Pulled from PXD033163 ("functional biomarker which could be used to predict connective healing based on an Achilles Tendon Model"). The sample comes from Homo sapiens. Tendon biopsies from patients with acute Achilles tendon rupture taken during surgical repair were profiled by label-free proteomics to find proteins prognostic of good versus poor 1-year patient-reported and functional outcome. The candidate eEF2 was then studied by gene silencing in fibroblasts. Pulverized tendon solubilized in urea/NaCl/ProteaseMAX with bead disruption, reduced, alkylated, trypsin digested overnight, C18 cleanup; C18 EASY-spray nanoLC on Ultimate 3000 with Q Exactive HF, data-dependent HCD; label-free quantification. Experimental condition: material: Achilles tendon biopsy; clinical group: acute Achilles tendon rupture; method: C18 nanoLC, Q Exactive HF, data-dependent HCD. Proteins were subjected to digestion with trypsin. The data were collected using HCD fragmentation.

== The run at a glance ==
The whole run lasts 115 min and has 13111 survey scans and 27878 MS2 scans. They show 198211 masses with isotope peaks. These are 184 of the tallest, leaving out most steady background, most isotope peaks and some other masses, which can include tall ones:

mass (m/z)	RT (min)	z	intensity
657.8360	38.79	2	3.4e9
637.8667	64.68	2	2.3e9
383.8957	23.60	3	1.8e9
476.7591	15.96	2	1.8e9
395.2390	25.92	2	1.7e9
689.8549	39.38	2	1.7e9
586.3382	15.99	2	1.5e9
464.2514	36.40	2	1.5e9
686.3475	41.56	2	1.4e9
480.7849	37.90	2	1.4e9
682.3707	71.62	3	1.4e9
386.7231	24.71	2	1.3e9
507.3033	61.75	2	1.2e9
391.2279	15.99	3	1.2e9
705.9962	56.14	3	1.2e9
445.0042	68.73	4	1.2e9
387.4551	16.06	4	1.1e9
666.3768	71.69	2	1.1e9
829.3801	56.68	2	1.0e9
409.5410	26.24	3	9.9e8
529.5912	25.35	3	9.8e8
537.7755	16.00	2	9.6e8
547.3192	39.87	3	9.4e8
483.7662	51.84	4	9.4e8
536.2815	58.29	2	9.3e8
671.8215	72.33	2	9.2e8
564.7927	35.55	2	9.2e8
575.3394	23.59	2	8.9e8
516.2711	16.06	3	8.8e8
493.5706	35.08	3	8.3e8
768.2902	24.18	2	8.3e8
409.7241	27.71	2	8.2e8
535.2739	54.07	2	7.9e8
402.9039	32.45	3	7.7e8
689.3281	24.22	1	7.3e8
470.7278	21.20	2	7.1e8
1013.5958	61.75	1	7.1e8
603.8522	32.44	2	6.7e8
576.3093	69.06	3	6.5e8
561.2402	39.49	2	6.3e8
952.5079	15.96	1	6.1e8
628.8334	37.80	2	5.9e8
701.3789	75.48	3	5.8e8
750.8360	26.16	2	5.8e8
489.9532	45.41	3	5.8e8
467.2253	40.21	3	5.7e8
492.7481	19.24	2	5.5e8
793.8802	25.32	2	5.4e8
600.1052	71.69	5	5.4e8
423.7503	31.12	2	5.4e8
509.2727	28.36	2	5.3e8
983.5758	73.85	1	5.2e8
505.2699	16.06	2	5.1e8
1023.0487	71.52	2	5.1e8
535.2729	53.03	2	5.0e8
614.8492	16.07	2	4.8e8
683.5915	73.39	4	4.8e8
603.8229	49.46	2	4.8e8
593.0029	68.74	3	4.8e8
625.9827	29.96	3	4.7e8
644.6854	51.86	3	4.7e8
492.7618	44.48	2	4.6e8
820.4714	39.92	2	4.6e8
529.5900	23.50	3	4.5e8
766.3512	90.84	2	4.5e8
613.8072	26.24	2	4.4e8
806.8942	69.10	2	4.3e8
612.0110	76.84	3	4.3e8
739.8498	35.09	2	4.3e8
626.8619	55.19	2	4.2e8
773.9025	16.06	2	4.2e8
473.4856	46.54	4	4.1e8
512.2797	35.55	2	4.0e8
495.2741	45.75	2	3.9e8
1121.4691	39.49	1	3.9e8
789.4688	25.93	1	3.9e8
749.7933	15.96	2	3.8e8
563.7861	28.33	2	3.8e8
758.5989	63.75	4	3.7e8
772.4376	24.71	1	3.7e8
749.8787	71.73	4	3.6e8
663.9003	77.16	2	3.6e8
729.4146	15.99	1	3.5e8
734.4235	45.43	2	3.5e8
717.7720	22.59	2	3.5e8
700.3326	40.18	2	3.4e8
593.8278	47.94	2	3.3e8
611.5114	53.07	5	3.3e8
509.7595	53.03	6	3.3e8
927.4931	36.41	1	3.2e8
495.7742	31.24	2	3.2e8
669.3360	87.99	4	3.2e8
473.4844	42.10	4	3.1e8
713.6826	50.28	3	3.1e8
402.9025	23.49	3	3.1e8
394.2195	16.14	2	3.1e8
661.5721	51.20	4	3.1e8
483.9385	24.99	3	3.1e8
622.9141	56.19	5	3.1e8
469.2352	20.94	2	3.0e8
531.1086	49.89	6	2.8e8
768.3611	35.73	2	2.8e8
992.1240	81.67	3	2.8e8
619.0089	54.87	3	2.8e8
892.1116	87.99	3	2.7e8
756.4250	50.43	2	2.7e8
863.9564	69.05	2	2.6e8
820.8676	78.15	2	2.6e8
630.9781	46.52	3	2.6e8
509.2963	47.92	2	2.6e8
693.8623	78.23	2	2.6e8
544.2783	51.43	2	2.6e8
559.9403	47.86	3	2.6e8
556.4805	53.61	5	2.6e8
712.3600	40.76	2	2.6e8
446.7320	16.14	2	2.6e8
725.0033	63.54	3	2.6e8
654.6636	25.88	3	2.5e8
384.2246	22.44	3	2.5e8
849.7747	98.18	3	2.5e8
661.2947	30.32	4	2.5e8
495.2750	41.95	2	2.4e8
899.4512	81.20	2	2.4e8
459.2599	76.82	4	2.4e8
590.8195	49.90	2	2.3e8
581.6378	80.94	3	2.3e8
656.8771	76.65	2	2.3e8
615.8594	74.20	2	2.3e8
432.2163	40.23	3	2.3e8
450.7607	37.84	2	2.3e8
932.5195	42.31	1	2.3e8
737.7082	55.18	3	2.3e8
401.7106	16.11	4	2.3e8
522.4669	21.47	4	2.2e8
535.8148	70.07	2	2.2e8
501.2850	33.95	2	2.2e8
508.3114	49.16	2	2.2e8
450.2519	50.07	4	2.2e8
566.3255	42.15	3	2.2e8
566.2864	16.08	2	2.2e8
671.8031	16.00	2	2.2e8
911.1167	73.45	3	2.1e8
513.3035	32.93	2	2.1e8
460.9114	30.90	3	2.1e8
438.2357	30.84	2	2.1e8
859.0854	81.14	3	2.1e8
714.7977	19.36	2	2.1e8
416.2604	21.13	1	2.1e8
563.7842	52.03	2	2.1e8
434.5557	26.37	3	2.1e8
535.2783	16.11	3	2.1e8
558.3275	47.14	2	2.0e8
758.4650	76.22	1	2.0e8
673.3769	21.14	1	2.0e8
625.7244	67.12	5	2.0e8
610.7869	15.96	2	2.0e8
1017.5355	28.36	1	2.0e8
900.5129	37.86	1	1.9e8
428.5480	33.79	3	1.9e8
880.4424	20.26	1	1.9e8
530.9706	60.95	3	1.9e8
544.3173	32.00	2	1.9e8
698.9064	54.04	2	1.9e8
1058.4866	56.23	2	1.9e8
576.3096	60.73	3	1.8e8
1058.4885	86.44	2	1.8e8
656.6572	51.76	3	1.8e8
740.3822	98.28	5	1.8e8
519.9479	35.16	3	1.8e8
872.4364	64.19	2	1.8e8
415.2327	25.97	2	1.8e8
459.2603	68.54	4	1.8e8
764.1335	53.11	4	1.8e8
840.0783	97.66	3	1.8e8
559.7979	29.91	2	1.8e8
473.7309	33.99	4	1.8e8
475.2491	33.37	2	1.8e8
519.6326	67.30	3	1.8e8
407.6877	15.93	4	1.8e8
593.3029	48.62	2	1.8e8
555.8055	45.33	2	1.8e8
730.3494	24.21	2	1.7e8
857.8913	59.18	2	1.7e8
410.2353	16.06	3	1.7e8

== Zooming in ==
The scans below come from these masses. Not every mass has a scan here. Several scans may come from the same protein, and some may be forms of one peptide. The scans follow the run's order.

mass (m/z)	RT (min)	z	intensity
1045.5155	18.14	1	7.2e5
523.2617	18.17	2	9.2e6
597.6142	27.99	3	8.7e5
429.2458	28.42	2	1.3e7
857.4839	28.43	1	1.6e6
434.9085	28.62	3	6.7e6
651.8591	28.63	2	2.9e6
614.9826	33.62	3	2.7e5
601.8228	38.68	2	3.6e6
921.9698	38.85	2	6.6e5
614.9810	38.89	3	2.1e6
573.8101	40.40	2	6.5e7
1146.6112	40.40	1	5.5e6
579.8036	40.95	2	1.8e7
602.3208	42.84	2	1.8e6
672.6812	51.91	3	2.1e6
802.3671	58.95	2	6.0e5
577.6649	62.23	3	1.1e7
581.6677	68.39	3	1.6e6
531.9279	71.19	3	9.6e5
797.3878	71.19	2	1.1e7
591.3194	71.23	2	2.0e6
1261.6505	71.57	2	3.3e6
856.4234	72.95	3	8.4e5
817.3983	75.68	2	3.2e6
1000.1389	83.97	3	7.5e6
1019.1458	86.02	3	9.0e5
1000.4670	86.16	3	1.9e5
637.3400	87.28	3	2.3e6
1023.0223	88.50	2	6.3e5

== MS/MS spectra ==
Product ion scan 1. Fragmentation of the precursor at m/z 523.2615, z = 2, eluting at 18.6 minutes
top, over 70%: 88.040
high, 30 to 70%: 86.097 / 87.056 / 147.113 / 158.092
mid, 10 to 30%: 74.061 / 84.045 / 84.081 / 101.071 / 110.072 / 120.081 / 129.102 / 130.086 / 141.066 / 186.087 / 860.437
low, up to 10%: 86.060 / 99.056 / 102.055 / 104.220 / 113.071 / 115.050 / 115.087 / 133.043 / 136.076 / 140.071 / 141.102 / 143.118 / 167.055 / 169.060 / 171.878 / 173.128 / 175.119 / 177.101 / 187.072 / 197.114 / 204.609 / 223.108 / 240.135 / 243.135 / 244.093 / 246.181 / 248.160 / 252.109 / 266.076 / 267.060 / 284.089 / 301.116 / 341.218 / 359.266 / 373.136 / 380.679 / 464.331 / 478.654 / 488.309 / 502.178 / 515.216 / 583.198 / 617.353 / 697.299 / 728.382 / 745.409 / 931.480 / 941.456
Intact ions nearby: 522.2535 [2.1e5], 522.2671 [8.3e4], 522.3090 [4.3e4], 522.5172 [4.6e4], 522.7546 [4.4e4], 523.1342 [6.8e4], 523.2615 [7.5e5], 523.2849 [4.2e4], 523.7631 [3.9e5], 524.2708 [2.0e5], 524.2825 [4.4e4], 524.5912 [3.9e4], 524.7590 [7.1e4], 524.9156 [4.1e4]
ID: NADQEELVK
Chance of being right: 99%
Assigned peaks:
- 84.045: imm(E-H2O)
- 84.081: imm(K-NH3)
- 86.097: imm(L/I)
- 87.056: a1
- 88.040: imm(D)
- 101.071: imm(Q)
- 102.055: imm(E)
- 129.102: y1-H2O
- 130.086: y1-NH3
- 147.113: y1
- 158.092: a2
- 169.060: b2-NH3
- 186.087: b2
- 187.072: int(AD)
- 243.135: int(EL)
- 244.093: int(DQ)
- 246.181: y2
- 284.089: b3-NH3
- 301.116: b3
- 359.266: y3
- 373.136: int(DQE)
- 488.309: y4
- 502.178: int(DQEE)
- 617.353: y5
- 728.382: y6-NH3
- 745.409: y6
- 860.437: y7
- 931.480: y8

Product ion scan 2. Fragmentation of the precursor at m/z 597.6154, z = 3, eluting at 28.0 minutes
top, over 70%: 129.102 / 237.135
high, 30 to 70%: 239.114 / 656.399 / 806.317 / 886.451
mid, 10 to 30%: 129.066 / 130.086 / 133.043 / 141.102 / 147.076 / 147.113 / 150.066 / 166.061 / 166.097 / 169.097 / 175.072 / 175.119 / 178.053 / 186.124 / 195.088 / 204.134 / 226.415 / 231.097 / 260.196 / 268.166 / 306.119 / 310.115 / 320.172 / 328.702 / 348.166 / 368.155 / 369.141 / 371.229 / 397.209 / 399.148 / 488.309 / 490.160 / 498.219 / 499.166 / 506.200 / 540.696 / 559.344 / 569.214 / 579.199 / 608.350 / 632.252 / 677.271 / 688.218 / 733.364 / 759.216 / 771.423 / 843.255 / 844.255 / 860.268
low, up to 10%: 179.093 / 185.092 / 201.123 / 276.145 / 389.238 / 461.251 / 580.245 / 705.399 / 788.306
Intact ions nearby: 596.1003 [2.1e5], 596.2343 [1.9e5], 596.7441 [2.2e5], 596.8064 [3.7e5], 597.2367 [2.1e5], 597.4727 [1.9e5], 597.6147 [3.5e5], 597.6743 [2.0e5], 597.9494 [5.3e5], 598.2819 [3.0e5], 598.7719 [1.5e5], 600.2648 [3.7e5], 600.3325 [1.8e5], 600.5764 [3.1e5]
ID: SSGKSDDEVDDPAVELK
Chance of being right: 99%
Assigned peaks:
- 129.102: y1-H2O
- 130.086: y1-NH3
- 147.076: a2
- 147.113: y1
- 175.072: b2
- 260.196: y2
- 268.166: int(PAV)
- 328.702: y6++
- 371.229: y3-H2O
- 389.238: y3
- 397.209: int(PAVE)
- 399.148: int(DDPA)
- 488.309: y4
- 559.344: y5
- 656.399: y6
- 677.271: b7
- 771.423: y7
- 788.306: b8-H2O
- 806.317: b8
- 886.451: y8

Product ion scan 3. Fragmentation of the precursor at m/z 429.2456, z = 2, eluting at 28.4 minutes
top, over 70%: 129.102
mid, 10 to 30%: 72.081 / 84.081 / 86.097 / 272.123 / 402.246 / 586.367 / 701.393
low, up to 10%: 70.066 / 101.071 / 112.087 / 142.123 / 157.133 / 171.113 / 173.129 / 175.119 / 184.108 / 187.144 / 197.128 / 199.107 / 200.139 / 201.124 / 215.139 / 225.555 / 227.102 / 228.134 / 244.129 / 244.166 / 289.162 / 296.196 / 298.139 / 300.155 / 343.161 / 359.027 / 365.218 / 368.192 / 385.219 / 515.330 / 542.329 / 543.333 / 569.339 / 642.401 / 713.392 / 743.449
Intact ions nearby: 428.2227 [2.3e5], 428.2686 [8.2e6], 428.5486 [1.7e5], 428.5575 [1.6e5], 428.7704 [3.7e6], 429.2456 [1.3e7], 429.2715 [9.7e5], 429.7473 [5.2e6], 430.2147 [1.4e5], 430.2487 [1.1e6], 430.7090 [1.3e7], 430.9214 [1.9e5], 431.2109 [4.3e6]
ID: [Carbamidomethyl]-VDAILNR
Chance of being right: 90%
Assigned peaks:
- 72.081: imm(V)
- 86.097: imm(L/I)
- 112.087: imm(R-NH3)
- 129.102: a1
- 175.119: y1
- 200.139: int(LN-CO)
- 228.134: int(LN)
- 244.129: a2
- 272.123: b2
- 289.162: y2
- 300.155: int(DAI)
- 343.161: b3
- 385.219: y3-NH3
- 402.246: y3
- 515.330: y4
- 586.367: y5
- 701.393: y6

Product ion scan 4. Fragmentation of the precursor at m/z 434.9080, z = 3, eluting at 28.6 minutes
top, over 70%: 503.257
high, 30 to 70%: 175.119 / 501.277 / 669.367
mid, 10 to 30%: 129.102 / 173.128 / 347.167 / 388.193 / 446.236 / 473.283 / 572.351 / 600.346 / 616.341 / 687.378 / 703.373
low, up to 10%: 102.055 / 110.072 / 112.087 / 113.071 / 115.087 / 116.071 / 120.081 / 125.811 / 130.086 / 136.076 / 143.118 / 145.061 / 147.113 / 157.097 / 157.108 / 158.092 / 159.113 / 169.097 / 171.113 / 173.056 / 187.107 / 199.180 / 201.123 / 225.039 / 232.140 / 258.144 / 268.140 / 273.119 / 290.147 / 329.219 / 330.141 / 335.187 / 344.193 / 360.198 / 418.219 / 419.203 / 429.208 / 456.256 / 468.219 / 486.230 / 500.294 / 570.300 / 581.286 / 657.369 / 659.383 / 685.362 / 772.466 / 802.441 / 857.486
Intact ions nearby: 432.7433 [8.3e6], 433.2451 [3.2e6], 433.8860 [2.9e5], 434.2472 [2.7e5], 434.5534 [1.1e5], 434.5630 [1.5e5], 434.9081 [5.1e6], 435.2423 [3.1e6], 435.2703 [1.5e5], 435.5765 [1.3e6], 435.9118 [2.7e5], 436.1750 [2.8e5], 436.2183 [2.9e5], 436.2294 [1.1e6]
ID: RSSGIVSLGVGDR
Chance of being right: 99%
Assigned peaks:
- 112.087: imm(R-NH3)
- 129.102: int(GV-CO)
- 143.118: int(GI-CO)
- 145.061: int(SG)
- 157.097: int(GV)
- 157.108: y1-H2O
- 158.092: y1-NH3
- 159.113: int(VS-CO)
- 169.097: int(VS-H2O)
- 171.113: int(GI)
- 173.056: int(GD)
- 173.128: int(SL-CO)
- 175.119: y1
- 187.107: int(VS)
- 201.123: int(SL)
- 258.144: int(SGI)
- 273.119: y2-NH3
- 290.147: y2
- 330.141: y3-NH3
- 335.187: b7-H2O++
- 344.193: b7++
- 347.167: y3
- 360.198: a4
- 388.193: b4
- 429.208: y4-NH3
- 446.236: y4
- 473.283: a5
- 486.230: y5-NH3
- 501.277: b5
- 503.257: y5
- 572.351: a6
- 600.346: b6
- 616.341: y6
- 659.383: a7
- 669.367: b7-H2O
- 685.362: y7-H2O
- 687.378: b7
- 703.373: y7
- 802.441: y8
- 857.486: b9

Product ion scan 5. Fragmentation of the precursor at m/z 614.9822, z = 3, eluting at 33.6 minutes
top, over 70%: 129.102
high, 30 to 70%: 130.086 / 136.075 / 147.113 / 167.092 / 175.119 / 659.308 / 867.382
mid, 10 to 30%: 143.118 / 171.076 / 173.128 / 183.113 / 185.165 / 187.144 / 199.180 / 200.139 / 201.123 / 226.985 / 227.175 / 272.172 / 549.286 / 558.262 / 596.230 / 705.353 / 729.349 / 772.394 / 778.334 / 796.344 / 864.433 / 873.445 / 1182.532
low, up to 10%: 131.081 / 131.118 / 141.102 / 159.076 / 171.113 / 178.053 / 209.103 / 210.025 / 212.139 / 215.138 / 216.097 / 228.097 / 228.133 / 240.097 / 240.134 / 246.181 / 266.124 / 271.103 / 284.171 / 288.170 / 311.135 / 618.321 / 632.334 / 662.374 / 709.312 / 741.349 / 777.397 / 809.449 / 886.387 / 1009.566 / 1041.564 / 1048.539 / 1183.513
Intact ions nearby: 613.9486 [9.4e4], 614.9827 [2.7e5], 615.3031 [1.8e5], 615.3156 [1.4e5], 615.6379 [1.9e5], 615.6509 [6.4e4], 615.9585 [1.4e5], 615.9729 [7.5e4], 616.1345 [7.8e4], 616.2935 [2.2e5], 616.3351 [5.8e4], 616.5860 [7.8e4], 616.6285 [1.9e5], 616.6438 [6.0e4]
ID: NIDRTELQTITND[Carbamidomethyl]PR
Chance of being right: 75%
Lower-ranked matches: another sequence or form (25%)
Assigned peaks:
- 175.119: y1
- 200.139: a2
- 228.133: b2
- 272.172: y2
- 549.286: y9-NH3++
- 558.262: y4
- 659.308: y5
- 729.349: b6
- 772.394: y6
- 873.445: y7

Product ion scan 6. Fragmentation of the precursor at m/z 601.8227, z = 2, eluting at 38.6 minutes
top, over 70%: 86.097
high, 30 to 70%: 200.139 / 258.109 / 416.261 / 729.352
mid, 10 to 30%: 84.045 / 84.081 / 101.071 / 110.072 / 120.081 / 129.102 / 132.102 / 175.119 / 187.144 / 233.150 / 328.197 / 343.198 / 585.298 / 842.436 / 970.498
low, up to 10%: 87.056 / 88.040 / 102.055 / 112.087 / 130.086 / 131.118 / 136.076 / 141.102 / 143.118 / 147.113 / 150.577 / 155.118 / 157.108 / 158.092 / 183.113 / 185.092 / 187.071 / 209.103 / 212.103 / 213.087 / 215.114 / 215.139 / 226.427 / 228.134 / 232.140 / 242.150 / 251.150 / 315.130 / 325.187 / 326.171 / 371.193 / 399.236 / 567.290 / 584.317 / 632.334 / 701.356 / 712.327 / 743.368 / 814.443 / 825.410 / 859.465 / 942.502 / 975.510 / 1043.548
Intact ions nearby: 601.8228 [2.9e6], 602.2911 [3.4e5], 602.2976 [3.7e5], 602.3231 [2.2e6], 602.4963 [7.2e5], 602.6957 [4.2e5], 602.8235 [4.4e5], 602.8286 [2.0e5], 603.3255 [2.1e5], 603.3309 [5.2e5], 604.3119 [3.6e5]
ID: NIDRTELQTI
Chance of being right: 99%
Assigned peaks:
- 84.045: imm(E-H2O)
- 86.097: imm(L/I)
- 87.056: a1
- 88.040: imm(D)
- 101.071: imm(Q)
- 102.055: imm(E)
- 112.087: imm(R-NH3)
- 132.102: y1
- 200.139: a2
- 215.139: y2-H2O
- 228.134: b2
- 233.150: y2
- 242.150: int(LQ)
- 343.198: y3-H2O
- 371.193: int(ELQ)
- 701.356: a6
- 712.327: b6-NH3
- 729.352: b6
- 814.443: a7
- 825.410: b7-NH3
- 842.436: b7
- 942.502: a8
- 970.498: b8
- 975.510: y8

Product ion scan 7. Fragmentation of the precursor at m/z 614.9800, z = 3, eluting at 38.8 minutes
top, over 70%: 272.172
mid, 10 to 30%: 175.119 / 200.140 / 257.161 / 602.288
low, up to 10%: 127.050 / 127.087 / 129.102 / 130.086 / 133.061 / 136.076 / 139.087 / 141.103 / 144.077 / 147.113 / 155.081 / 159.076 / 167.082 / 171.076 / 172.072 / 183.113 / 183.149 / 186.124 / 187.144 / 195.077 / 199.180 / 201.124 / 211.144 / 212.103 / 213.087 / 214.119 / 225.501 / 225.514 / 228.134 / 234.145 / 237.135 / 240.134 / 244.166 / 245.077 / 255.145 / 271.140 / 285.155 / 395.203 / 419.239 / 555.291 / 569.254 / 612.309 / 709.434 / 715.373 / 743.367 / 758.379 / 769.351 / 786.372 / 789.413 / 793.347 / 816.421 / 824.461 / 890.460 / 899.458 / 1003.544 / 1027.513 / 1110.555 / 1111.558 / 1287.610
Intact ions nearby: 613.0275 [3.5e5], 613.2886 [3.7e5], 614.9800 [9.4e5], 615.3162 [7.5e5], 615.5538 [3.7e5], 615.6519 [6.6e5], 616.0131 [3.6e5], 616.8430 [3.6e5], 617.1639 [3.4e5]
ID: [Carbamidomethyl]-NIDRTELQTITNDPR
Chance of being right: 85%
Lower-ranked matches: another sequence or form (15%)
Assigned peaks:
- 144.077: a1
- 172.072: b1
- 175.119: y1
- 213.087: int(DP)
- 255.145: y2-NH3
- 257.161: a2
- 272.172: y2
- 285.155: b2
- 602.288: y5
- 715.373: y6
- 758.379: a6
- 769.351: b6-NH3
- 786.372: b6
- 816.421: y7
- 899.458: b7
- 1027.513: b8
- 1110.555: b9-H2O
- 1111.558: b9-H2O M+1

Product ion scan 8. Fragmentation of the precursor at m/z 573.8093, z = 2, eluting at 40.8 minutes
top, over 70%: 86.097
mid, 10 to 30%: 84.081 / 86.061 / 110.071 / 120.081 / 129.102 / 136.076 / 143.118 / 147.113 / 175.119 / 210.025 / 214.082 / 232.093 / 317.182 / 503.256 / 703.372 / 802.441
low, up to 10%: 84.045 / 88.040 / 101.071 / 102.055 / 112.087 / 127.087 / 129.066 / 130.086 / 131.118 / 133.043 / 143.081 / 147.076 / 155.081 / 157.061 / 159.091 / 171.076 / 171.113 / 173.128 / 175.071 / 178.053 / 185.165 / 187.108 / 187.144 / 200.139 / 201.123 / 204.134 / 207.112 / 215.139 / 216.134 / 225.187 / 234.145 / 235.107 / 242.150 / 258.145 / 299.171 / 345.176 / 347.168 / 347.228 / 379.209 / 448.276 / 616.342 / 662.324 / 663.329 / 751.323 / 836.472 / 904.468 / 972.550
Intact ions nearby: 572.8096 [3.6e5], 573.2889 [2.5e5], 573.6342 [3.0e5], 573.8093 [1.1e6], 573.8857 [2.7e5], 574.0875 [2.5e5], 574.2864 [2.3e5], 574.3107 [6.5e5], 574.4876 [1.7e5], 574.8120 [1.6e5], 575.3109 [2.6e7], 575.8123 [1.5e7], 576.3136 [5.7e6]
Relative to scan 4, this peptide measures about 156.10 Da lighter. The peaks in common include scan 4's y1, y3, y5, y6, y7 and y8. Shifted by that mass: that scan's b4 to 232.093 (b3 here), b5 to 345.176 (b4 here).
ID: SSGIVSLGVGDR
Chance of being right: 99%
Assigned peaks:
- 86.097: imm(L/I)
- 88.040: imm(D)
- 112.087: imm(R-NH3)
- 143.118: int(GI-CO)
- 147.076: a2
- 157.061: b2-H2O
- 171.113: int(GI)
- 173.128: int(SL-CO)
- 175.071: b2
- 175.119: y1
- 187.108: int(VS)
- 201.123: int(SL)
- 214.082: b3-H2O
- 232.093: b3
- 258.145: int(SGI)
- 317.182: a4
- 345.176: b4
- 347.168: y3
- 503.256: y5
- 616.342: y6
- 703.372: y7
- 802.441: y8
- 972.550: y10

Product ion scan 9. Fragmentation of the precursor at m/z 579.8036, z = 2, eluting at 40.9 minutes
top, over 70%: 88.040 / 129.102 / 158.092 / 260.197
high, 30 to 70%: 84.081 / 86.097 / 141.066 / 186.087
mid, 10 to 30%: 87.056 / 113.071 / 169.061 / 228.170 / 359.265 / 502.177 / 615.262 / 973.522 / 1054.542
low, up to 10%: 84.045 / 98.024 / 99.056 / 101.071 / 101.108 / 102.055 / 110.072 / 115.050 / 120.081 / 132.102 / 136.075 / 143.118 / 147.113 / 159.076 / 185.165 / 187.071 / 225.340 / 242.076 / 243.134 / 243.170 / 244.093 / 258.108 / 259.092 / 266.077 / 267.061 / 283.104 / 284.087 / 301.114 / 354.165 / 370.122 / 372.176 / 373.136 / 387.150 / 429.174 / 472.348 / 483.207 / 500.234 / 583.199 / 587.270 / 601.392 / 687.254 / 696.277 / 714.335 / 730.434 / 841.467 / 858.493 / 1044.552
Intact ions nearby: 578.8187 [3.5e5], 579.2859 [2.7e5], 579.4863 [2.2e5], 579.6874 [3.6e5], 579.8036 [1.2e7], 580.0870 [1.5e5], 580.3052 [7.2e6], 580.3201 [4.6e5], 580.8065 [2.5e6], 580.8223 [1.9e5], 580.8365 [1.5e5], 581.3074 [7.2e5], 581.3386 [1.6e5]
Relative to scan 1, this peptide measures about 113.08 Da heavier. The peaks in common include that scan's b2 and b3. Shifted by that mass: scan 1's y1 to 260.197 (y2 here), y2 to 359.265 (y3 here), y3 to 472.348 (y4 here), y4 to 601.392 (y5 here), y5 to 730.434 (y6 here).
ID: NADQEELVKI
Chance of being right: 99%
Assigned peaks:
- 84.045: imm(E-H2O)
- 84.081: imm(K-NH3)
- 86.097: imm(L/I)
- 87.056: a1
- 88.040: imm(D)
- 101.071: imm(Q)
- 101.108: imm(K)
- 102.055: imm(E)
- 132.102: y1
- 158.092: a2
- 159.076: int(AD-CO)
- 169.061: b2-NH3
- 186.087: b2
- 187.071: int(AD)
- 228.170: int(VK)
- 243.134: int(EL)
- 243.170: y2-NH3
- 244.093: int(DQ)
- 258.108: int(QE)
- 259.092: int(EE)
- 260.197: y2
- 283.104: b3-H2O
- 284.087: b3-NH3
- 301.114: b3
- 354.165: int(EEL-H2O)
- 359.265: y3
- 372.176: int(EEL)
- 373.136: int(DQE)
- 387.150: int(QEE)
- 429.174: b4
- 472.348: y4
- 500.234: int(QEEL)
- 502.177: int(DQEE)
- 601.392: y5
- 687.254: b6
- 730.434: y6
- 841.467: y7-NH3
- 858.493: y7
- 973.522: y8
- 1044.552: y9

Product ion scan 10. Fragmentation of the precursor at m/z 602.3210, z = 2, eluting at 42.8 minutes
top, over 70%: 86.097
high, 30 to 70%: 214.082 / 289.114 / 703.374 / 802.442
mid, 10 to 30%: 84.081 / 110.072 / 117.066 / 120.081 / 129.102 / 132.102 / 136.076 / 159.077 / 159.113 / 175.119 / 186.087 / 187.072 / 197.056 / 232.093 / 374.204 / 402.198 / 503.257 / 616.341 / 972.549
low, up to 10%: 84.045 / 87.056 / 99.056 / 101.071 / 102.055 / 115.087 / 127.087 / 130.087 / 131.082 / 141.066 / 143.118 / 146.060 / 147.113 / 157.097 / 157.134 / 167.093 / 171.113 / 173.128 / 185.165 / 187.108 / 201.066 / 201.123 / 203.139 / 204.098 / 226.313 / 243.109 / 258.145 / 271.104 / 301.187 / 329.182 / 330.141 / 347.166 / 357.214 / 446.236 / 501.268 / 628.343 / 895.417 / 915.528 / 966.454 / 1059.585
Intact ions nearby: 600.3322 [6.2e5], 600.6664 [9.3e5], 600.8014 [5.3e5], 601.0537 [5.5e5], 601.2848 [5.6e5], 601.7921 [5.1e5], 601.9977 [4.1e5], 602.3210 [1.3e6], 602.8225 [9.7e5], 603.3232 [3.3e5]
Against scan 8, the neutral mass is about 57.02 Da heavier. Recurring here: that scan's y1, y3, y5, y6, y7, y8 and y10. Moved by the same mass: scan 8's b2 to 232.093, b3 to 289.114, b4 to 402.198.
ID: [Carbamidomethyl]-SSGIVSLGVGDR
Chance of being right: 90%
Assigned peaks:
- 86.097: imm(L/I)
- 117.066: a1
- 129.102: int(GV-CO)
- 143.118: int(GI-CO)
- 157.097: int(GV)
- 159.113: int(VS-CO)
- 171.113: int(GI)
- 173.128: int(SL-CO)
- 175.119: y1
- 187.108: int(VS)
- 201.123: int(SL)
- 204.098: a2
- 214.082: b2-H2O
- 232.093: b2
- 258.145: int(SGI)
- 271.104: b3-H2O
- 289.114: b3
- 330.141: y3-NH3
- 347.166: y3
- 357.214: int(SGIV)
- 374.204: a4
- 402.198: b4
- 446.236: y4
- 501.268: b5
- 503.257: y5
- 616.341: y6
- 703.374: y7
- 802.442: y8
- 915.528: y9
- 972.549: y10
- 1059.585: y11

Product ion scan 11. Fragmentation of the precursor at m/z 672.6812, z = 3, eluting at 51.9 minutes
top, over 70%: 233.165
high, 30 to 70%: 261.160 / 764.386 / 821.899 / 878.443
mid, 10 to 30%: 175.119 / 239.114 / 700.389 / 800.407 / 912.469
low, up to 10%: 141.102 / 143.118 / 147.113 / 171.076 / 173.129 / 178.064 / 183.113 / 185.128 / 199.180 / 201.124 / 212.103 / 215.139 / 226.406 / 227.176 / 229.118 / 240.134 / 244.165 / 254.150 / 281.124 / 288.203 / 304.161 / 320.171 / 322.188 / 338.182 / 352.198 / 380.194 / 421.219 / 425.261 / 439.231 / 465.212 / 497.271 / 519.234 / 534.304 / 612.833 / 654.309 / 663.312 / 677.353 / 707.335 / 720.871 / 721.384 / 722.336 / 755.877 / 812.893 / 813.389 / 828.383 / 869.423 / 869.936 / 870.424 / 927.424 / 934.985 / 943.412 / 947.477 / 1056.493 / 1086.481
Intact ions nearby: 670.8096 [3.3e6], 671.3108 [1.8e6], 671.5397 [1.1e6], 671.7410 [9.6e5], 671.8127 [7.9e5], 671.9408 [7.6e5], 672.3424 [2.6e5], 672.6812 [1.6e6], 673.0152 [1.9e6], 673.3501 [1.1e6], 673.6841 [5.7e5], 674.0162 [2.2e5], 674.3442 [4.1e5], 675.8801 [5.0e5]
ID: FLIDSSEGVRPDGFAHIR
Chance of being right: 99%
Assigned peaks:
- 175.119: y1
- 199.180: int(LI-CO)
- 201.124: int(ID-CO)
- 227.176: int(LI)
- 229.118: int(ID)
- 233.165: a2
- 261.160: b2
- 288.203: y2
- 322.188: y5++
- 425.261: y3
- 612.833: y11++
- 677.353: y12++
- 700.389: y6
- 720.871: y13++
- 755.877: y14-NH3++
- 764.386: y14++
- 812.893: y15-H2O++
- 813.389: y15-NH3++
- 821.899: y15++
- 869.936: y16-NH3++
- 878.443: y16++
- 912.469: y8
- 934.985: y17++

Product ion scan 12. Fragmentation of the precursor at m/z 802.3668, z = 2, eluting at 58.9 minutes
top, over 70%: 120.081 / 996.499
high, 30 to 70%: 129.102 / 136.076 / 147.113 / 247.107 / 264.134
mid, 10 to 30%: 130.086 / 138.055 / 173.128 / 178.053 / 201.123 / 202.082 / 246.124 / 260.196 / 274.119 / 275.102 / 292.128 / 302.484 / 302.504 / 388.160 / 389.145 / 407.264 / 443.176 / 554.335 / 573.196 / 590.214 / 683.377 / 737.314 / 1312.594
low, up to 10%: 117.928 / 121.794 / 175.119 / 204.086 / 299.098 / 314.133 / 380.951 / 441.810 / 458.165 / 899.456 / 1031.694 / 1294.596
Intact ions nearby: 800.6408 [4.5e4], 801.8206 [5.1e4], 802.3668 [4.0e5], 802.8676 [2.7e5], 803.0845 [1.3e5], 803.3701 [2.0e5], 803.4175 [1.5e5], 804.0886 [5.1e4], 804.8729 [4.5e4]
ID: QYNSDPTDEFFLK
Chance of being right: 99%
Assigned peaks:
- 120.081: imm(F)
- 129.102: y1-H2O
- 130.086: y1-NH3
- 136.076: imm(Y)
- 147.113: y1
- 202.082: int(NS)
- 260.196: y2
- 264.134: a2
- 274.119: b2-H2O
- 275.102: b2-NH3
- 292.128: b2
- 314.133: int(DPT)
- 388.160: b3-H2O
- 389.145: b3-NH3
- 407.264: y3
- 443.176: int(PTDE)
- 554.335: y4
- 590.214: b5-H2O
- 683.377: y5
- 737.314: int(PTDEFF)
- 899.456: y7
- 996.499: y8
- 1294.596: y11-H2O
- 1312.594: y11

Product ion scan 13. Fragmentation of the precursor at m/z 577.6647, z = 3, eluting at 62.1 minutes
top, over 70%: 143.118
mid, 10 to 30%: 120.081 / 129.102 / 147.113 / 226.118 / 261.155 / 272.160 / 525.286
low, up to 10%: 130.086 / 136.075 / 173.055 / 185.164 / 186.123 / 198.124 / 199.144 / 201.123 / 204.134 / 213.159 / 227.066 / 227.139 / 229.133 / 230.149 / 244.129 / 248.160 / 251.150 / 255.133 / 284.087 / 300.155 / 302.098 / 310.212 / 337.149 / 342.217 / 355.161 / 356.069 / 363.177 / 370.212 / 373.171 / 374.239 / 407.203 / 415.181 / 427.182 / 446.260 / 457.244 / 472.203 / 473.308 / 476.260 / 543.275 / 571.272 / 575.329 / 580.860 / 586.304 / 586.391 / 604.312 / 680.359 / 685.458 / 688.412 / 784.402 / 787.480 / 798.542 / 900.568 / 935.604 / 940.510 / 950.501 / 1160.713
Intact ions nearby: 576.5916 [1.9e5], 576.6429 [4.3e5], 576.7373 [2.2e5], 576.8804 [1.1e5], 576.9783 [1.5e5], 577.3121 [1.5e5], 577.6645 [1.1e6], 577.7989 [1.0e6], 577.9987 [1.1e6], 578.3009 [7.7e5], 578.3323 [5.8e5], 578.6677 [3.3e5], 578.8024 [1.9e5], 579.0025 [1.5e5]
ID: [Carbamidomethyl]-IEDGVPQHLVLVLGGK
Chance of being right: 70%
Lower-ranked matches: another sequence or form (30%)
Assigned peaks:
- 129.102: y1-H2O
- 130.086: y1-NH3
- 143.118: a1
- 147.113: y1
- 173.055: int(DG)
- 185.164: int(LV-CO)
- 186.123: y2-H2O
- 198.124: int(PQ-CO)
- 204.134: y2
- 213.159: int(LV)
- 226.118: int(PQ)
- 244.129: y3-NH3
- 251.150: int(HL)
- 261.155: y3
- 272.160: a2
- 284.087: int(EDG-H2O)
- 300.155: b2
- 302.098: int(EDG)
- 363.177: int(PQH)
- 374.239: y4
- 415.181: b3
- 472.203: b4
- 473.308: y5
- 476.260: int(PQHL)
- 543.275: a5
- 571.272: b5
- 575.329: int(PQHLV)
- 580.860: y11++
- 586.391: y6
- 685.458: y7
- 688.412: int(PQHLVL)
- 798.542: y8
- 935.604: y9
- 1160.713: y11

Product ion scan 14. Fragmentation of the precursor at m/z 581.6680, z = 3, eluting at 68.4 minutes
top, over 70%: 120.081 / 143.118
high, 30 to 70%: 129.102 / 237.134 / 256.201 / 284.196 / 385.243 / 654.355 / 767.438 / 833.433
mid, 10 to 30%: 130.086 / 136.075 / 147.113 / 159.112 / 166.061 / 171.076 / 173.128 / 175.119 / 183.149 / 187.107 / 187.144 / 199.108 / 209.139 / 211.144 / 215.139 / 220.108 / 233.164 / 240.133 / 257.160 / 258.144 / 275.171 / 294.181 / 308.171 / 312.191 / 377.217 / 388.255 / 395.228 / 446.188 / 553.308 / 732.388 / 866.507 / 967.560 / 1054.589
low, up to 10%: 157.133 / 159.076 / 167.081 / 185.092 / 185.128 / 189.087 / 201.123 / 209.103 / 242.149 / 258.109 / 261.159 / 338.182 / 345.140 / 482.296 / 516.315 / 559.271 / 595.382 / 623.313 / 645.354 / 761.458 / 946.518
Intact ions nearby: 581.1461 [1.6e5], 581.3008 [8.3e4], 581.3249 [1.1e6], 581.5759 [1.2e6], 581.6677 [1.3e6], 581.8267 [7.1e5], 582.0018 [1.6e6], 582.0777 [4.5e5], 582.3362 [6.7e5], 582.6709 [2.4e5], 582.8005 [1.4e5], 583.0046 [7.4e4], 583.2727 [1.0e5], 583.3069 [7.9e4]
ID: [Carbamidomethyl]-LLTPITTLTSEQIQK
Chance of being right: 70%
Lower-ranked matches: another sequence or form (30%)
Assigned peaks:
- 129.102: y1-H2O
- 130.086: y1-NH3
- 143.118: a1
- 147.113: y1
- 256.201: a2
- 257.160: y2-H2O
- 258.144: y2-NH3
- 275.171: y2
- 284.196: b2
- 294.181: int(LTP-H2O)
- 312.191: int(LTP)
- 345.140: int(SEQ)
- 385.243: b3
- 388.255: y3
- 446.188: int(TSEQ)
- 482.296: b4
- 516.315: y4
- 595.382: b5
- 645.354: y5
- 732.388: y6
- 833.433: y7
- 946.518: y8

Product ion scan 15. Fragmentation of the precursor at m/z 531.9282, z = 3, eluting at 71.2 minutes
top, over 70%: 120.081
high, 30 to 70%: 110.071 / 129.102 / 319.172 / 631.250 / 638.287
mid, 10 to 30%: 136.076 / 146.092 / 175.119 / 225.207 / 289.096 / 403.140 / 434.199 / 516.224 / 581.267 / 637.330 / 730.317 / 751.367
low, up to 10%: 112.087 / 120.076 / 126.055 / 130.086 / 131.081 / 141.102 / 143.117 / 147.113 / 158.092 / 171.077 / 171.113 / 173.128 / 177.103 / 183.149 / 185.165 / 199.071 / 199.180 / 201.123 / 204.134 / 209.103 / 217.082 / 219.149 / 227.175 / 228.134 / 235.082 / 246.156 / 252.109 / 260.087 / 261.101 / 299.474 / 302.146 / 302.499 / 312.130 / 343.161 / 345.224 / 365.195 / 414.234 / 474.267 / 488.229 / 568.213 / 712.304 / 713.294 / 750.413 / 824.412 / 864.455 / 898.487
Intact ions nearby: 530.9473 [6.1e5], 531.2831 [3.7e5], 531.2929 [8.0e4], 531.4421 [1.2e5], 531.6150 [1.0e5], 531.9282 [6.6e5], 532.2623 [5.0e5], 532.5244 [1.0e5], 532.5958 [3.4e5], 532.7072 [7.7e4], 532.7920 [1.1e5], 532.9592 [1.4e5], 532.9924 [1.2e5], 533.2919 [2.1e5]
ID: [Carbamidomethyl]-AC[Carbamidomethyl]NLDVILGFDGSR
Chance of being right: 90%
Assigned peaks:
- 112.087: imm(R-NH3)
- 120.081: imm(F)
- 143.117: int(LG-CO)
- 158.092: y1-NH3
- 171.113: int(LG)
- 175.119: y1
- 199.180: int(IL-CO)
- 227.175: int(IL)
- 228.134: int(NL)
- 260.087: int(DGS)
- 261.101: a2
- 289.096: b2
- 302.146: y3-NH3
- 319.172: y3
- 343.161: int(NLD)
- 403.140: b3
- 434.199: y4
- 488.229: a4
- 516.224: b4
- 581.267: y5
- 631.250: b5
- 638.287: y6
- 712.304: b6-H2O
- 713.294: b6-NH3
- 730.317: b6
- 751.367: y7
- 864.455: y8

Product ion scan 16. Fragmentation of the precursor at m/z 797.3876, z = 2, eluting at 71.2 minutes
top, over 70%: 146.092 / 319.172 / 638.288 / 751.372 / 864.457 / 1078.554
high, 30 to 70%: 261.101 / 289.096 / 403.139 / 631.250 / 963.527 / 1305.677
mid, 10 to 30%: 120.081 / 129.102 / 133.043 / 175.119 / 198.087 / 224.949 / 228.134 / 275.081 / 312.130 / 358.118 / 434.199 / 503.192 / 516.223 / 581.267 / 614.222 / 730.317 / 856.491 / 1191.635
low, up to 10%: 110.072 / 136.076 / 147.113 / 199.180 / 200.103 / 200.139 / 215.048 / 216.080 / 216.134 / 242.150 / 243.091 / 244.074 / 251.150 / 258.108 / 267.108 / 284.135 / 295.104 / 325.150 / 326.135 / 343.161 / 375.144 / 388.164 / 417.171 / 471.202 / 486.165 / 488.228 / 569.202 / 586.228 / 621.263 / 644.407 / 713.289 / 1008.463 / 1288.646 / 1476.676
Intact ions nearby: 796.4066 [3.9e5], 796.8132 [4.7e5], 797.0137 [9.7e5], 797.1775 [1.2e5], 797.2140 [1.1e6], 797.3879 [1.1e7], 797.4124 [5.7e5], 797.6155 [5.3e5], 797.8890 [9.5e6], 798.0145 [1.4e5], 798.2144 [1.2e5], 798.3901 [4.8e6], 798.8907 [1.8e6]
The same neutral mass as scan 15, in a different charge state and at about the same time. Shared peaks include scan 15's b6, y1, y3, y4, y5, y6, y7 and y8.
ID: [Carbamidomethyl]-AC[Carbamidomethyl]NLDVILGFDGSR
Chance of being right: 85%
Lower-ranked matches: another sequence or form (15%)
Assigned peaks:
- 120.081: imm(F)
- 133.043: imm(C(cam))
- 175.119: y1
- 200.139: int(NL-CO)
- 228.134: int(NL)
- 261.101: a2
- 275.081: int(C[Carbamidomethyl]N)
- 289.096: b2
- 319.172: y3
- 343.161: int(NLD)
- 375.144: a3
- 388.164: int(C[Carbamidomethyl]NL)
- 403.139: b3
- 417.171: y4-NH3
- 434.199: y4
- 488.228: a4
- 503.192: int(C[Carbamidomethyl]NLD)
- 516.223: b4
- 581.267: y5
- 614.222: b5-NH3
- 621.263: y6-NH3
- 631.250: b5
- 638.288: y6
- 713.289: b6-NH3
- 730.317: b6
- 751.372: y7
- 864.457: y8
- 963.527: y9
- 1078.554: y10
- 1191.635: y11
- 1288.646: y12-NH3
- 1305.677: y12

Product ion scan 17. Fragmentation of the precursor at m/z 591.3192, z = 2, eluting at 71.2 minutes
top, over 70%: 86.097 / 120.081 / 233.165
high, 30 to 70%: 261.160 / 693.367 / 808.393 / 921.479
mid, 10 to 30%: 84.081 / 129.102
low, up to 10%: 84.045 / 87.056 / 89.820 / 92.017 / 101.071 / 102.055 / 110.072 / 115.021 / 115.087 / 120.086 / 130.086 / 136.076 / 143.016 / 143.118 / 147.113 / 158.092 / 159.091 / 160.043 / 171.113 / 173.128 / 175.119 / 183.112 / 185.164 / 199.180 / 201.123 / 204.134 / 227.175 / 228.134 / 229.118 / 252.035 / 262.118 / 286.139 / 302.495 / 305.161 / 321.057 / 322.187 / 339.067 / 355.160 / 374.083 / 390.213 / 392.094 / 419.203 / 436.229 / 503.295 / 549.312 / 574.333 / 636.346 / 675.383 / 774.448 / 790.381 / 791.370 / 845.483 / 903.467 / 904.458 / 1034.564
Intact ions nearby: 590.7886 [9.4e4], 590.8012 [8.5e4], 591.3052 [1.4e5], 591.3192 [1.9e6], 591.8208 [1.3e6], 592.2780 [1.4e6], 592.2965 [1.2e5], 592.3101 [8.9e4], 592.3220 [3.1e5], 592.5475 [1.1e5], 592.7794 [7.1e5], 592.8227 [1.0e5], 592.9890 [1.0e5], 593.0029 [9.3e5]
ID: FLLDGSINFR
Chance of being right: 99%
Assigned peaks:
- 86.097: imm(L/I)
- 87.056: imm(N)
- 120.081: imm(F)
- 158.092: y1-NH3
- 173.128: int(SI-CO)
- 175.119: y1
- 183.112: int(SI-H2O)
- 199.180: int(LL-CO)
- 201.123: int(SI)
- 227.175: int(LL)
- 228.134: int(IN)
- 229.118: int(LD)
- 233.165: a2
- 261.160: b2
- 262.118: int(NF)
- 286.139: int(LDG)
- 305.161: y2-NH3
- 322.187: y2
- 419.203: y3-NH3
- 436.229: y3
- 549.312: y4
- 636.346: y5
- 693.367: y6
- 790.381: y7-H2O
- 791.370: y7-NH3
- 808.393: y7
- 903.467: y8-H2O
- 904.458: y8-NH3
- 921.479: y8
- 1034.564: y9

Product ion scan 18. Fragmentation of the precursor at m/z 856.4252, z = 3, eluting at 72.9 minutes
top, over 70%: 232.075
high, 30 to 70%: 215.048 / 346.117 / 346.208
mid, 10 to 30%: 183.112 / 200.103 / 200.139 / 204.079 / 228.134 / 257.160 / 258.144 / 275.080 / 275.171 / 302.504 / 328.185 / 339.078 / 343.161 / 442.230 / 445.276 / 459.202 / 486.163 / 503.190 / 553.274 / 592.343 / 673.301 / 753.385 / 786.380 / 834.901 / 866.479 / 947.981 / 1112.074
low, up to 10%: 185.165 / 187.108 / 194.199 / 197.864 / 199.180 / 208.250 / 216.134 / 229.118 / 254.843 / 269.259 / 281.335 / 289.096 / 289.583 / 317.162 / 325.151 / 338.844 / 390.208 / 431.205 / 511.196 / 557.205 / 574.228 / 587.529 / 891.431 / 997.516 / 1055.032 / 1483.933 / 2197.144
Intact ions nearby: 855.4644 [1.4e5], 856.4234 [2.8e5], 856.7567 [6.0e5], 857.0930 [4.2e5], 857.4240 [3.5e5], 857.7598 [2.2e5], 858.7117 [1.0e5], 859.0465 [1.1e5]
ID: AC[Carbamidomethyl]NLDVILGFDGSRDQN[Deamidated]VFVAQK
Chance of being right: 75%
Lower-ranked matches: AC[Carbamidomethyl]NLDVILGFDGSRDQ[Deamidated]NVFVAQK (20%)
Assigned peaks (first sequence):
- 200.103: int(AQ)
- 200.139: int(NL-CO)
- 204.079: a2
- 228.134: int(NL)
- 229.118: int(LD)
- 232.075: b2
- 257.160: y2-H2O
- 258.144: y2-NH3
- 275.080: int(C[Carbamidomethyl]N)
- 275.171: y2
- 328.185: int(LDV)
- 343.161: int(NLD)
- 346.117: b3
- 346.208: y3
- 431.205: a4
- 442.230: int(NLDV)
- 445.276: y4
- 459.202: b4
- 503.190: int(C[Carbamidomethyl]NLD)
- 557.205: b5-NH3
- 574.228: b5
- 592.343: y5
- 673.301: b6
- 786.380: b7
- 834.901: y15++
- 947.981: y17++
- 997.516: y18++
- 1055.032: y19++

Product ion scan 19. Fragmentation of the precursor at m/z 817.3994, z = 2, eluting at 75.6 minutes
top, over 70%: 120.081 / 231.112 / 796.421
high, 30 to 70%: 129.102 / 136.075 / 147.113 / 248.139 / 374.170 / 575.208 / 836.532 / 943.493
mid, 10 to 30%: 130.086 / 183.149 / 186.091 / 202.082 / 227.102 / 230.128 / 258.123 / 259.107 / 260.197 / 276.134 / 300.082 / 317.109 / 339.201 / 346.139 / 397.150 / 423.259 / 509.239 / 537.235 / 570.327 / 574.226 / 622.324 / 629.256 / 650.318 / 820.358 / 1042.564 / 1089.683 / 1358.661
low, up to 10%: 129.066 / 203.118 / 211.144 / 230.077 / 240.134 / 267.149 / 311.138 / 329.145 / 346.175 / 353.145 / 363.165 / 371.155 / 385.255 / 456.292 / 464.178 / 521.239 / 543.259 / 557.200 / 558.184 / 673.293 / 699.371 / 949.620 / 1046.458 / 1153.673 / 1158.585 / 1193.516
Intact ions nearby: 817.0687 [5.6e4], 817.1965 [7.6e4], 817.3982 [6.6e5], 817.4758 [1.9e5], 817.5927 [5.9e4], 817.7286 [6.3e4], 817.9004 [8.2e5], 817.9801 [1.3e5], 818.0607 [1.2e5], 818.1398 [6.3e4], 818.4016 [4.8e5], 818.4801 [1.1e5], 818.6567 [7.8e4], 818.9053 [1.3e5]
ID: QFSNDVFPEFYLK
Chance of being right: 99%
Assigned peaks:
- 120.081: imm(F)
- 129.102: y1-H2O
- 130.086: y1-NH3
- 136.075: imm(Y)
- 147.113: y1
- 202.082: int(SN)
- 227.102: int(PE)
- 230.077: int(ND)
- 248.139: a2
- 258.123: b2-H2O
- 259.107: b2-NH3
- 260.197: y2
- 276.134: b2
- 311.138: int(FY)
- 317.109: int(SND)
- 329.145: int(NDV)
- 346.139: b3-NH3
- 363.165: b3
- 374.170: int(FPE)
- 423.259: y3
- 464.178: int(FSND)
- 521.239: int(FPEF)
- 537.235: int(PEFY)
- 570.327: y4
- 574.226: b5-H2O
- 575.208: b5-NH3
- 650.318: int(PEFYL)
- 673.293: b6-H2O
- 699.371: y5
- 796.421: y6
- 820.358: b7-H2O
- 943.493: y7
- 1042.564: y8
- 1046.458: b9-H2O
- 1193.516: b10-H2O
- 1358.661: y11

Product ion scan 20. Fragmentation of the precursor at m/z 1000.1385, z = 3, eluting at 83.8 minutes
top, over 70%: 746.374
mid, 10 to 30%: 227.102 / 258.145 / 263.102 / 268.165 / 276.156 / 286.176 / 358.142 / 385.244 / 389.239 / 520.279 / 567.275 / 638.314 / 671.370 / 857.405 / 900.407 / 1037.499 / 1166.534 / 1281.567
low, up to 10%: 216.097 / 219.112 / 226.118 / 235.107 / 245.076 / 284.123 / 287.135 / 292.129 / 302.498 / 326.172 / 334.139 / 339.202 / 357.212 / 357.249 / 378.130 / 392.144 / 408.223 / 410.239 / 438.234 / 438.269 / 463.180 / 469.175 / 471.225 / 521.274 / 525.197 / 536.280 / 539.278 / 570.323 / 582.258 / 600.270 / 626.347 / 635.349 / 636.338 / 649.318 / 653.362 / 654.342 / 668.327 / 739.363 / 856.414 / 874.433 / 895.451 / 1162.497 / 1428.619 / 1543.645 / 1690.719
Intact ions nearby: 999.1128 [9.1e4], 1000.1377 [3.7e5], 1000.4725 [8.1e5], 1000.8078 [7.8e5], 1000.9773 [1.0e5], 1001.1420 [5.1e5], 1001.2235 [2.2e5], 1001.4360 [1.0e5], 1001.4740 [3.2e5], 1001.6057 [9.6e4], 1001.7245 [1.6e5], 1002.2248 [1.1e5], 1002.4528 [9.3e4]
ID: VSVVANTPSGPVEAFDFDEYQPEMLEK
Chance of being right: 99%
Assigned peaks:
- 216.097: int(NT)
- 219.112: int(AF)
- 226.118: int(QP)
- 227.102: int(PE)
- 235.107: int(FD-CO)
- 245.076: int(DE)
- 258.145: y2-H2O
- 263.102: int(FD)
- 268.165: b3-H2O
- 276.156: y2
- 286.176: b3
- 287.135: int(ANT)
- 292.129: int(YQ)
- 326.172: int(PVE)
- 334.139: int(AFD)
- 357.212: int(SVVA)
- 357.249: a4
- 358.142: int(PEM)
- 378.130: int(DFD)
- 385.244: b4
- 389.239: y3
- 392.144: int(FDE)
- 438.234: int(PSGPV)
- 438.269: b5-H2O
- 463.180: int(EAFD)
- 471.225: int(PEML)
- 520.279: y4
- 525.197: int(FDFD)
- 567.275: int(PSGPVE)
- 570.323: b6
- 600.270: int(PEMLE)
- 649.318: y5
- 653.362: b7-H2O
- 654.342: b7-NH3
- 671.370: b7
- 746.374: y6
- 856.414: y7-H2O
- 857.405: y7-NH3
- 874.433: y7
- 895.451: b10-NH3
- 1037.499: y8
- 1166.534: y9
- 1281.567: y10
- 1428.619: y11
- 1543.645: y12
- 1690.719: y13

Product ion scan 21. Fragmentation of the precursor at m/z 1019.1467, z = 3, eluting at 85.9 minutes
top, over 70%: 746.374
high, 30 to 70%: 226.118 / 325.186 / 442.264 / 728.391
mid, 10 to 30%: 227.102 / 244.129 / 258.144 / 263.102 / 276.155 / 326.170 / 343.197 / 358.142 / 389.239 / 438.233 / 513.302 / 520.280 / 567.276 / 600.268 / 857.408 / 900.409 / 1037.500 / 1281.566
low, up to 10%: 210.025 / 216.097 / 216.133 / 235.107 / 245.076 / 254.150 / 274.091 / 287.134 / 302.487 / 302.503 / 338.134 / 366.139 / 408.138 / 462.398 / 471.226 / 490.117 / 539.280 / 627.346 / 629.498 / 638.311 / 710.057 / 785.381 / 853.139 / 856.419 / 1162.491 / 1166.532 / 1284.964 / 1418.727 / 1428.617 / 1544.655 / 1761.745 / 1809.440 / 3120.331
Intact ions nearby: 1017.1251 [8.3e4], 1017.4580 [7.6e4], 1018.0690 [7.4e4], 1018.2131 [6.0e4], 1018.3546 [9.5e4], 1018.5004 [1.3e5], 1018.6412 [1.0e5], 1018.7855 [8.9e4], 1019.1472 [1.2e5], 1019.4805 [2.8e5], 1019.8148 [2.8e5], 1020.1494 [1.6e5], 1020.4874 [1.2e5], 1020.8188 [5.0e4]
Compared with scan 20, the neutral mass is about 57.02 Da heavier. Recurring here: scan 20's y2, y3, y4, y6, y8, y9, y10 and y11. Shifted by that mass: that scan's b3 to 343.197, b4 to 442.264, b6 to 627.346, b7 to 728.391.
ID: [Carbamidomethyl]-VSVVANTPSGPVEAFDFDEYQPEMLEK
Chance of being right: 75%
Lower-ranked matches: another sequence or form (25%)
Assigned peaks:
- 216.097: int(NT)
- 216.133: a2
- 226.118: b2-H2O
- 227.102: int(PE)
- 235.107: int(FD-CO)
- 244.129: b2
- 245.076: int(DE)
- 254.150: int(GPV)
- 258.144: y2-H2O
- 263.102: int(FD)
- 276.155: y2
- 287.134: int(ANT)
- 325.186: b3-H2O
- 326.170: int(PVE)
- 343.197: b3
- 358.142: int(PEM)
- 389.239: y3
- 408.138: int(DEY)
- 438.233: int(PSGPV)
- 442.264: b4
- 471.226: int(PEML)
- 513.302: b5
- 520.280: y4
- 567.276: int(PSGPVE)
- 600.268: int(PEMLE)
- 627.346: b6
- 728.391: b7
- 746.374: y6
- 856.419: y7-H2O
- 857.408: y7-NH3
- 1037.500: y8
- 1166.532: y9
- 1281.566: y10
- 1428.617: y11
- 1761.745: y14

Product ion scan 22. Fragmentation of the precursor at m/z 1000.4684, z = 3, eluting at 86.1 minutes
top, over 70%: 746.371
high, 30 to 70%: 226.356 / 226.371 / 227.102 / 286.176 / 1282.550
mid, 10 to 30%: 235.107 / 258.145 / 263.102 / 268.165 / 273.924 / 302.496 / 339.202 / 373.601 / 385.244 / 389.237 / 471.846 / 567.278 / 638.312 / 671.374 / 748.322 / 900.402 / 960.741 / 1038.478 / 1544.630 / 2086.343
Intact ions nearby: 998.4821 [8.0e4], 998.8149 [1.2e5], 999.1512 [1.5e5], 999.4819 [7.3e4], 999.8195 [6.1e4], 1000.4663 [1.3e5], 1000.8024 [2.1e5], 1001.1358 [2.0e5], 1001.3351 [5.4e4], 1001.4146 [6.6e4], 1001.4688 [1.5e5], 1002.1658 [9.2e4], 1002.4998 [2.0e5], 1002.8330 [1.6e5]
Relative to scan 20, this peptide measures about 0.99 Da heavier. Recurring here: scan 20's b3, b4, b7, y3 and y6. Moved by the same mass: that scan's y8 to 1038.478, y10 to 1282.550, y12 to 1544.630.
ID: VSVVANTPSGPVEAFDFDEYQ[Deamidated]PEMLEK
Chance of being right: 90%
Assigned peaks:
- 227.102: int(Q[Deamidated]P)
- 235.107: int(FD-CO)
- 258.145: y2-H2O
- 263.102: int(FD)
- 268.165: b3-H2O
- 286.176: b3
- 385.244: b4
- 389.237: y3
- 567.278: int(PSGPVE)
- 671.374: b7
- 746.371: y6
- 1038.478: y8
- 1282.550: y10
- 1544.630: y12

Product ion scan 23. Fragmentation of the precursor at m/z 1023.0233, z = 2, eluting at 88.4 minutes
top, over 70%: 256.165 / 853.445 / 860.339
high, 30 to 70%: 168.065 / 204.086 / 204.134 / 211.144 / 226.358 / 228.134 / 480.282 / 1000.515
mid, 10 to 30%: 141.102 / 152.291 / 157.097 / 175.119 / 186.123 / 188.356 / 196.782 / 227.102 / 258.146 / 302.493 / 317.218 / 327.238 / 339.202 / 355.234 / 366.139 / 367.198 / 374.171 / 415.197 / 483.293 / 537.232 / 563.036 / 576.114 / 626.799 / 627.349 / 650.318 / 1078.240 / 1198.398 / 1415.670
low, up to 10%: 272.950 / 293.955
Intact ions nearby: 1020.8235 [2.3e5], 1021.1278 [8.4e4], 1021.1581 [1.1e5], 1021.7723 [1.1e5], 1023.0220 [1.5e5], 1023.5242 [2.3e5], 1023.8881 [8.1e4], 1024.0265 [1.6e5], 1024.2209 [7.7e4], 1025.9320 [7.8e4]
ID: unassigned

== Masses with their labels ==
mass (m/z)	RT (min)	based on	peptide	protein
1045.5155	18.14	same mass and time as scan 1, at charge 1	NADQEELVK	COL6A3
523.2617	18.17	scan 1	NADQEELVK	COL6A3
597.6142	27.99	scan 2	SSGKSDDEVDDPAVELK	COL6A3
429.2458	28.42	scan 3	[Carbamidomethyl]-VDAILNR	COL6A3
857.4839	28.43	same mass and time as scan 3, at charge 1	[Carbamidomethyl]-VDAILNR	COL6A3
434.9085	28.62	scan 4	RSSGIVSLGVGDR	COL6A3
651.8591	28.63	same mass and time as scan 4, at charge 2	RSSGIVSLGVGDR	COL6A3
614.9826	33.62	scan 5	NIDRTELQTITND[Carbamidomethyl]PR (uncertain)	COL6A3, if the peptide is right
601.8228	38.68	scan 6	NIDRTELQTI	COL6A3
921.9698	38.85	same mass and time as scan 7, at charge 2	[Carbamidomethyl]-NIDRTELQTITNDPR	COL6A3
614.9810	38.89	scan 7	[Carbamidomethyl]-NIDRTELQTITNDPR	COL6A3
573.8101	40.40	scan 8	SSGIVSLGVGDR	COL6A3
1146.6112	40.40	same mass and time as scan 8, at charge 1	SSGIVSLGVGDR	COL6A3
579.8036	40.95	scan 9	NADQEELVKI	COL6A3
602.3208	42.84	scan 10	[Carbamidomethyl]-SSGIVSLGVGDR	COL6A3
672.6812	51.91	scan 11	FLIDSSEGVRPDGFAHIR	COL6A3
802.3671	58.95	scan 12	QYNSDPTDEFFLK	COL6A3
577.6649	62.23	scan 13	[Carbamidomethyl]-IEDGVPQHLVLVLGGK (uncertain)	COL6A3, if the peptide is right
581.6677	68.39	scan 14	[Carbamidomethyl]-LLTPITTLTSEQIQK (uncertain)	COL6A3, if the peptide is right
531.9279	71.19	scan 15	[Carbamidomethyl]-AC[Carbamidomethyl]NLDVILGFDGSR	COL6A3
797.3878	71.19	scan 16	[Carbamidomethyl]-AC[Carbamidomethyl]NLDVILGFDGSR	COL6A3
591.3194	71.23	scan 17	FLLDGSINFR	COL6A3
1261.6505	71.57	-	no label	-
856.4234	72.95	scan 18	AC[Carbamidomethyl]NLDVILGFDGSRDQN[Deamidated]VFVAQK (site uncertain)	COL6A3
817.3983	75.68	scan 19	QFSNDVFPEFYLK	COL6A3
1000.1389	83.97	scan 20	VSVVANTPSGPVEAFDFDEYQPEMLEK	COL6A3
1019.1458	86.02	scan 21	[Carbamidomethyl]-VSVVANTPSGPVEAFDFDEYQPEMLEK (uncertain)	COL6A3, if the peptide is right
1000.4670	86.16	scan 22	VSVVANTPSGPVEAFDFDEYQ[Deamidated]PEMLEK	COL6A3
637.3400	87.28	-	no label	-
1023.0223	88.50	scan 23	no label	-

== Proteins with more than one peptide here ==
- Scans 1, 2, 3, 4, 6, 7, 8, 9, 10, 11, 12, 15, 16, 17, 18, 19, 20 and 22: 15 peptides of Collagen alpha-3(VI) chain (COL6A3, P12111). These scans cover residues 1344-1360, 1372-1381, 1439-1456, 1479-1491, 1564-1591, 1642-1651, 1682-1694, 1834-1856, 1862-1868 and 1887-1913 of its 3177 residues. Scans 5, 13, 14 and 21 may belong here too.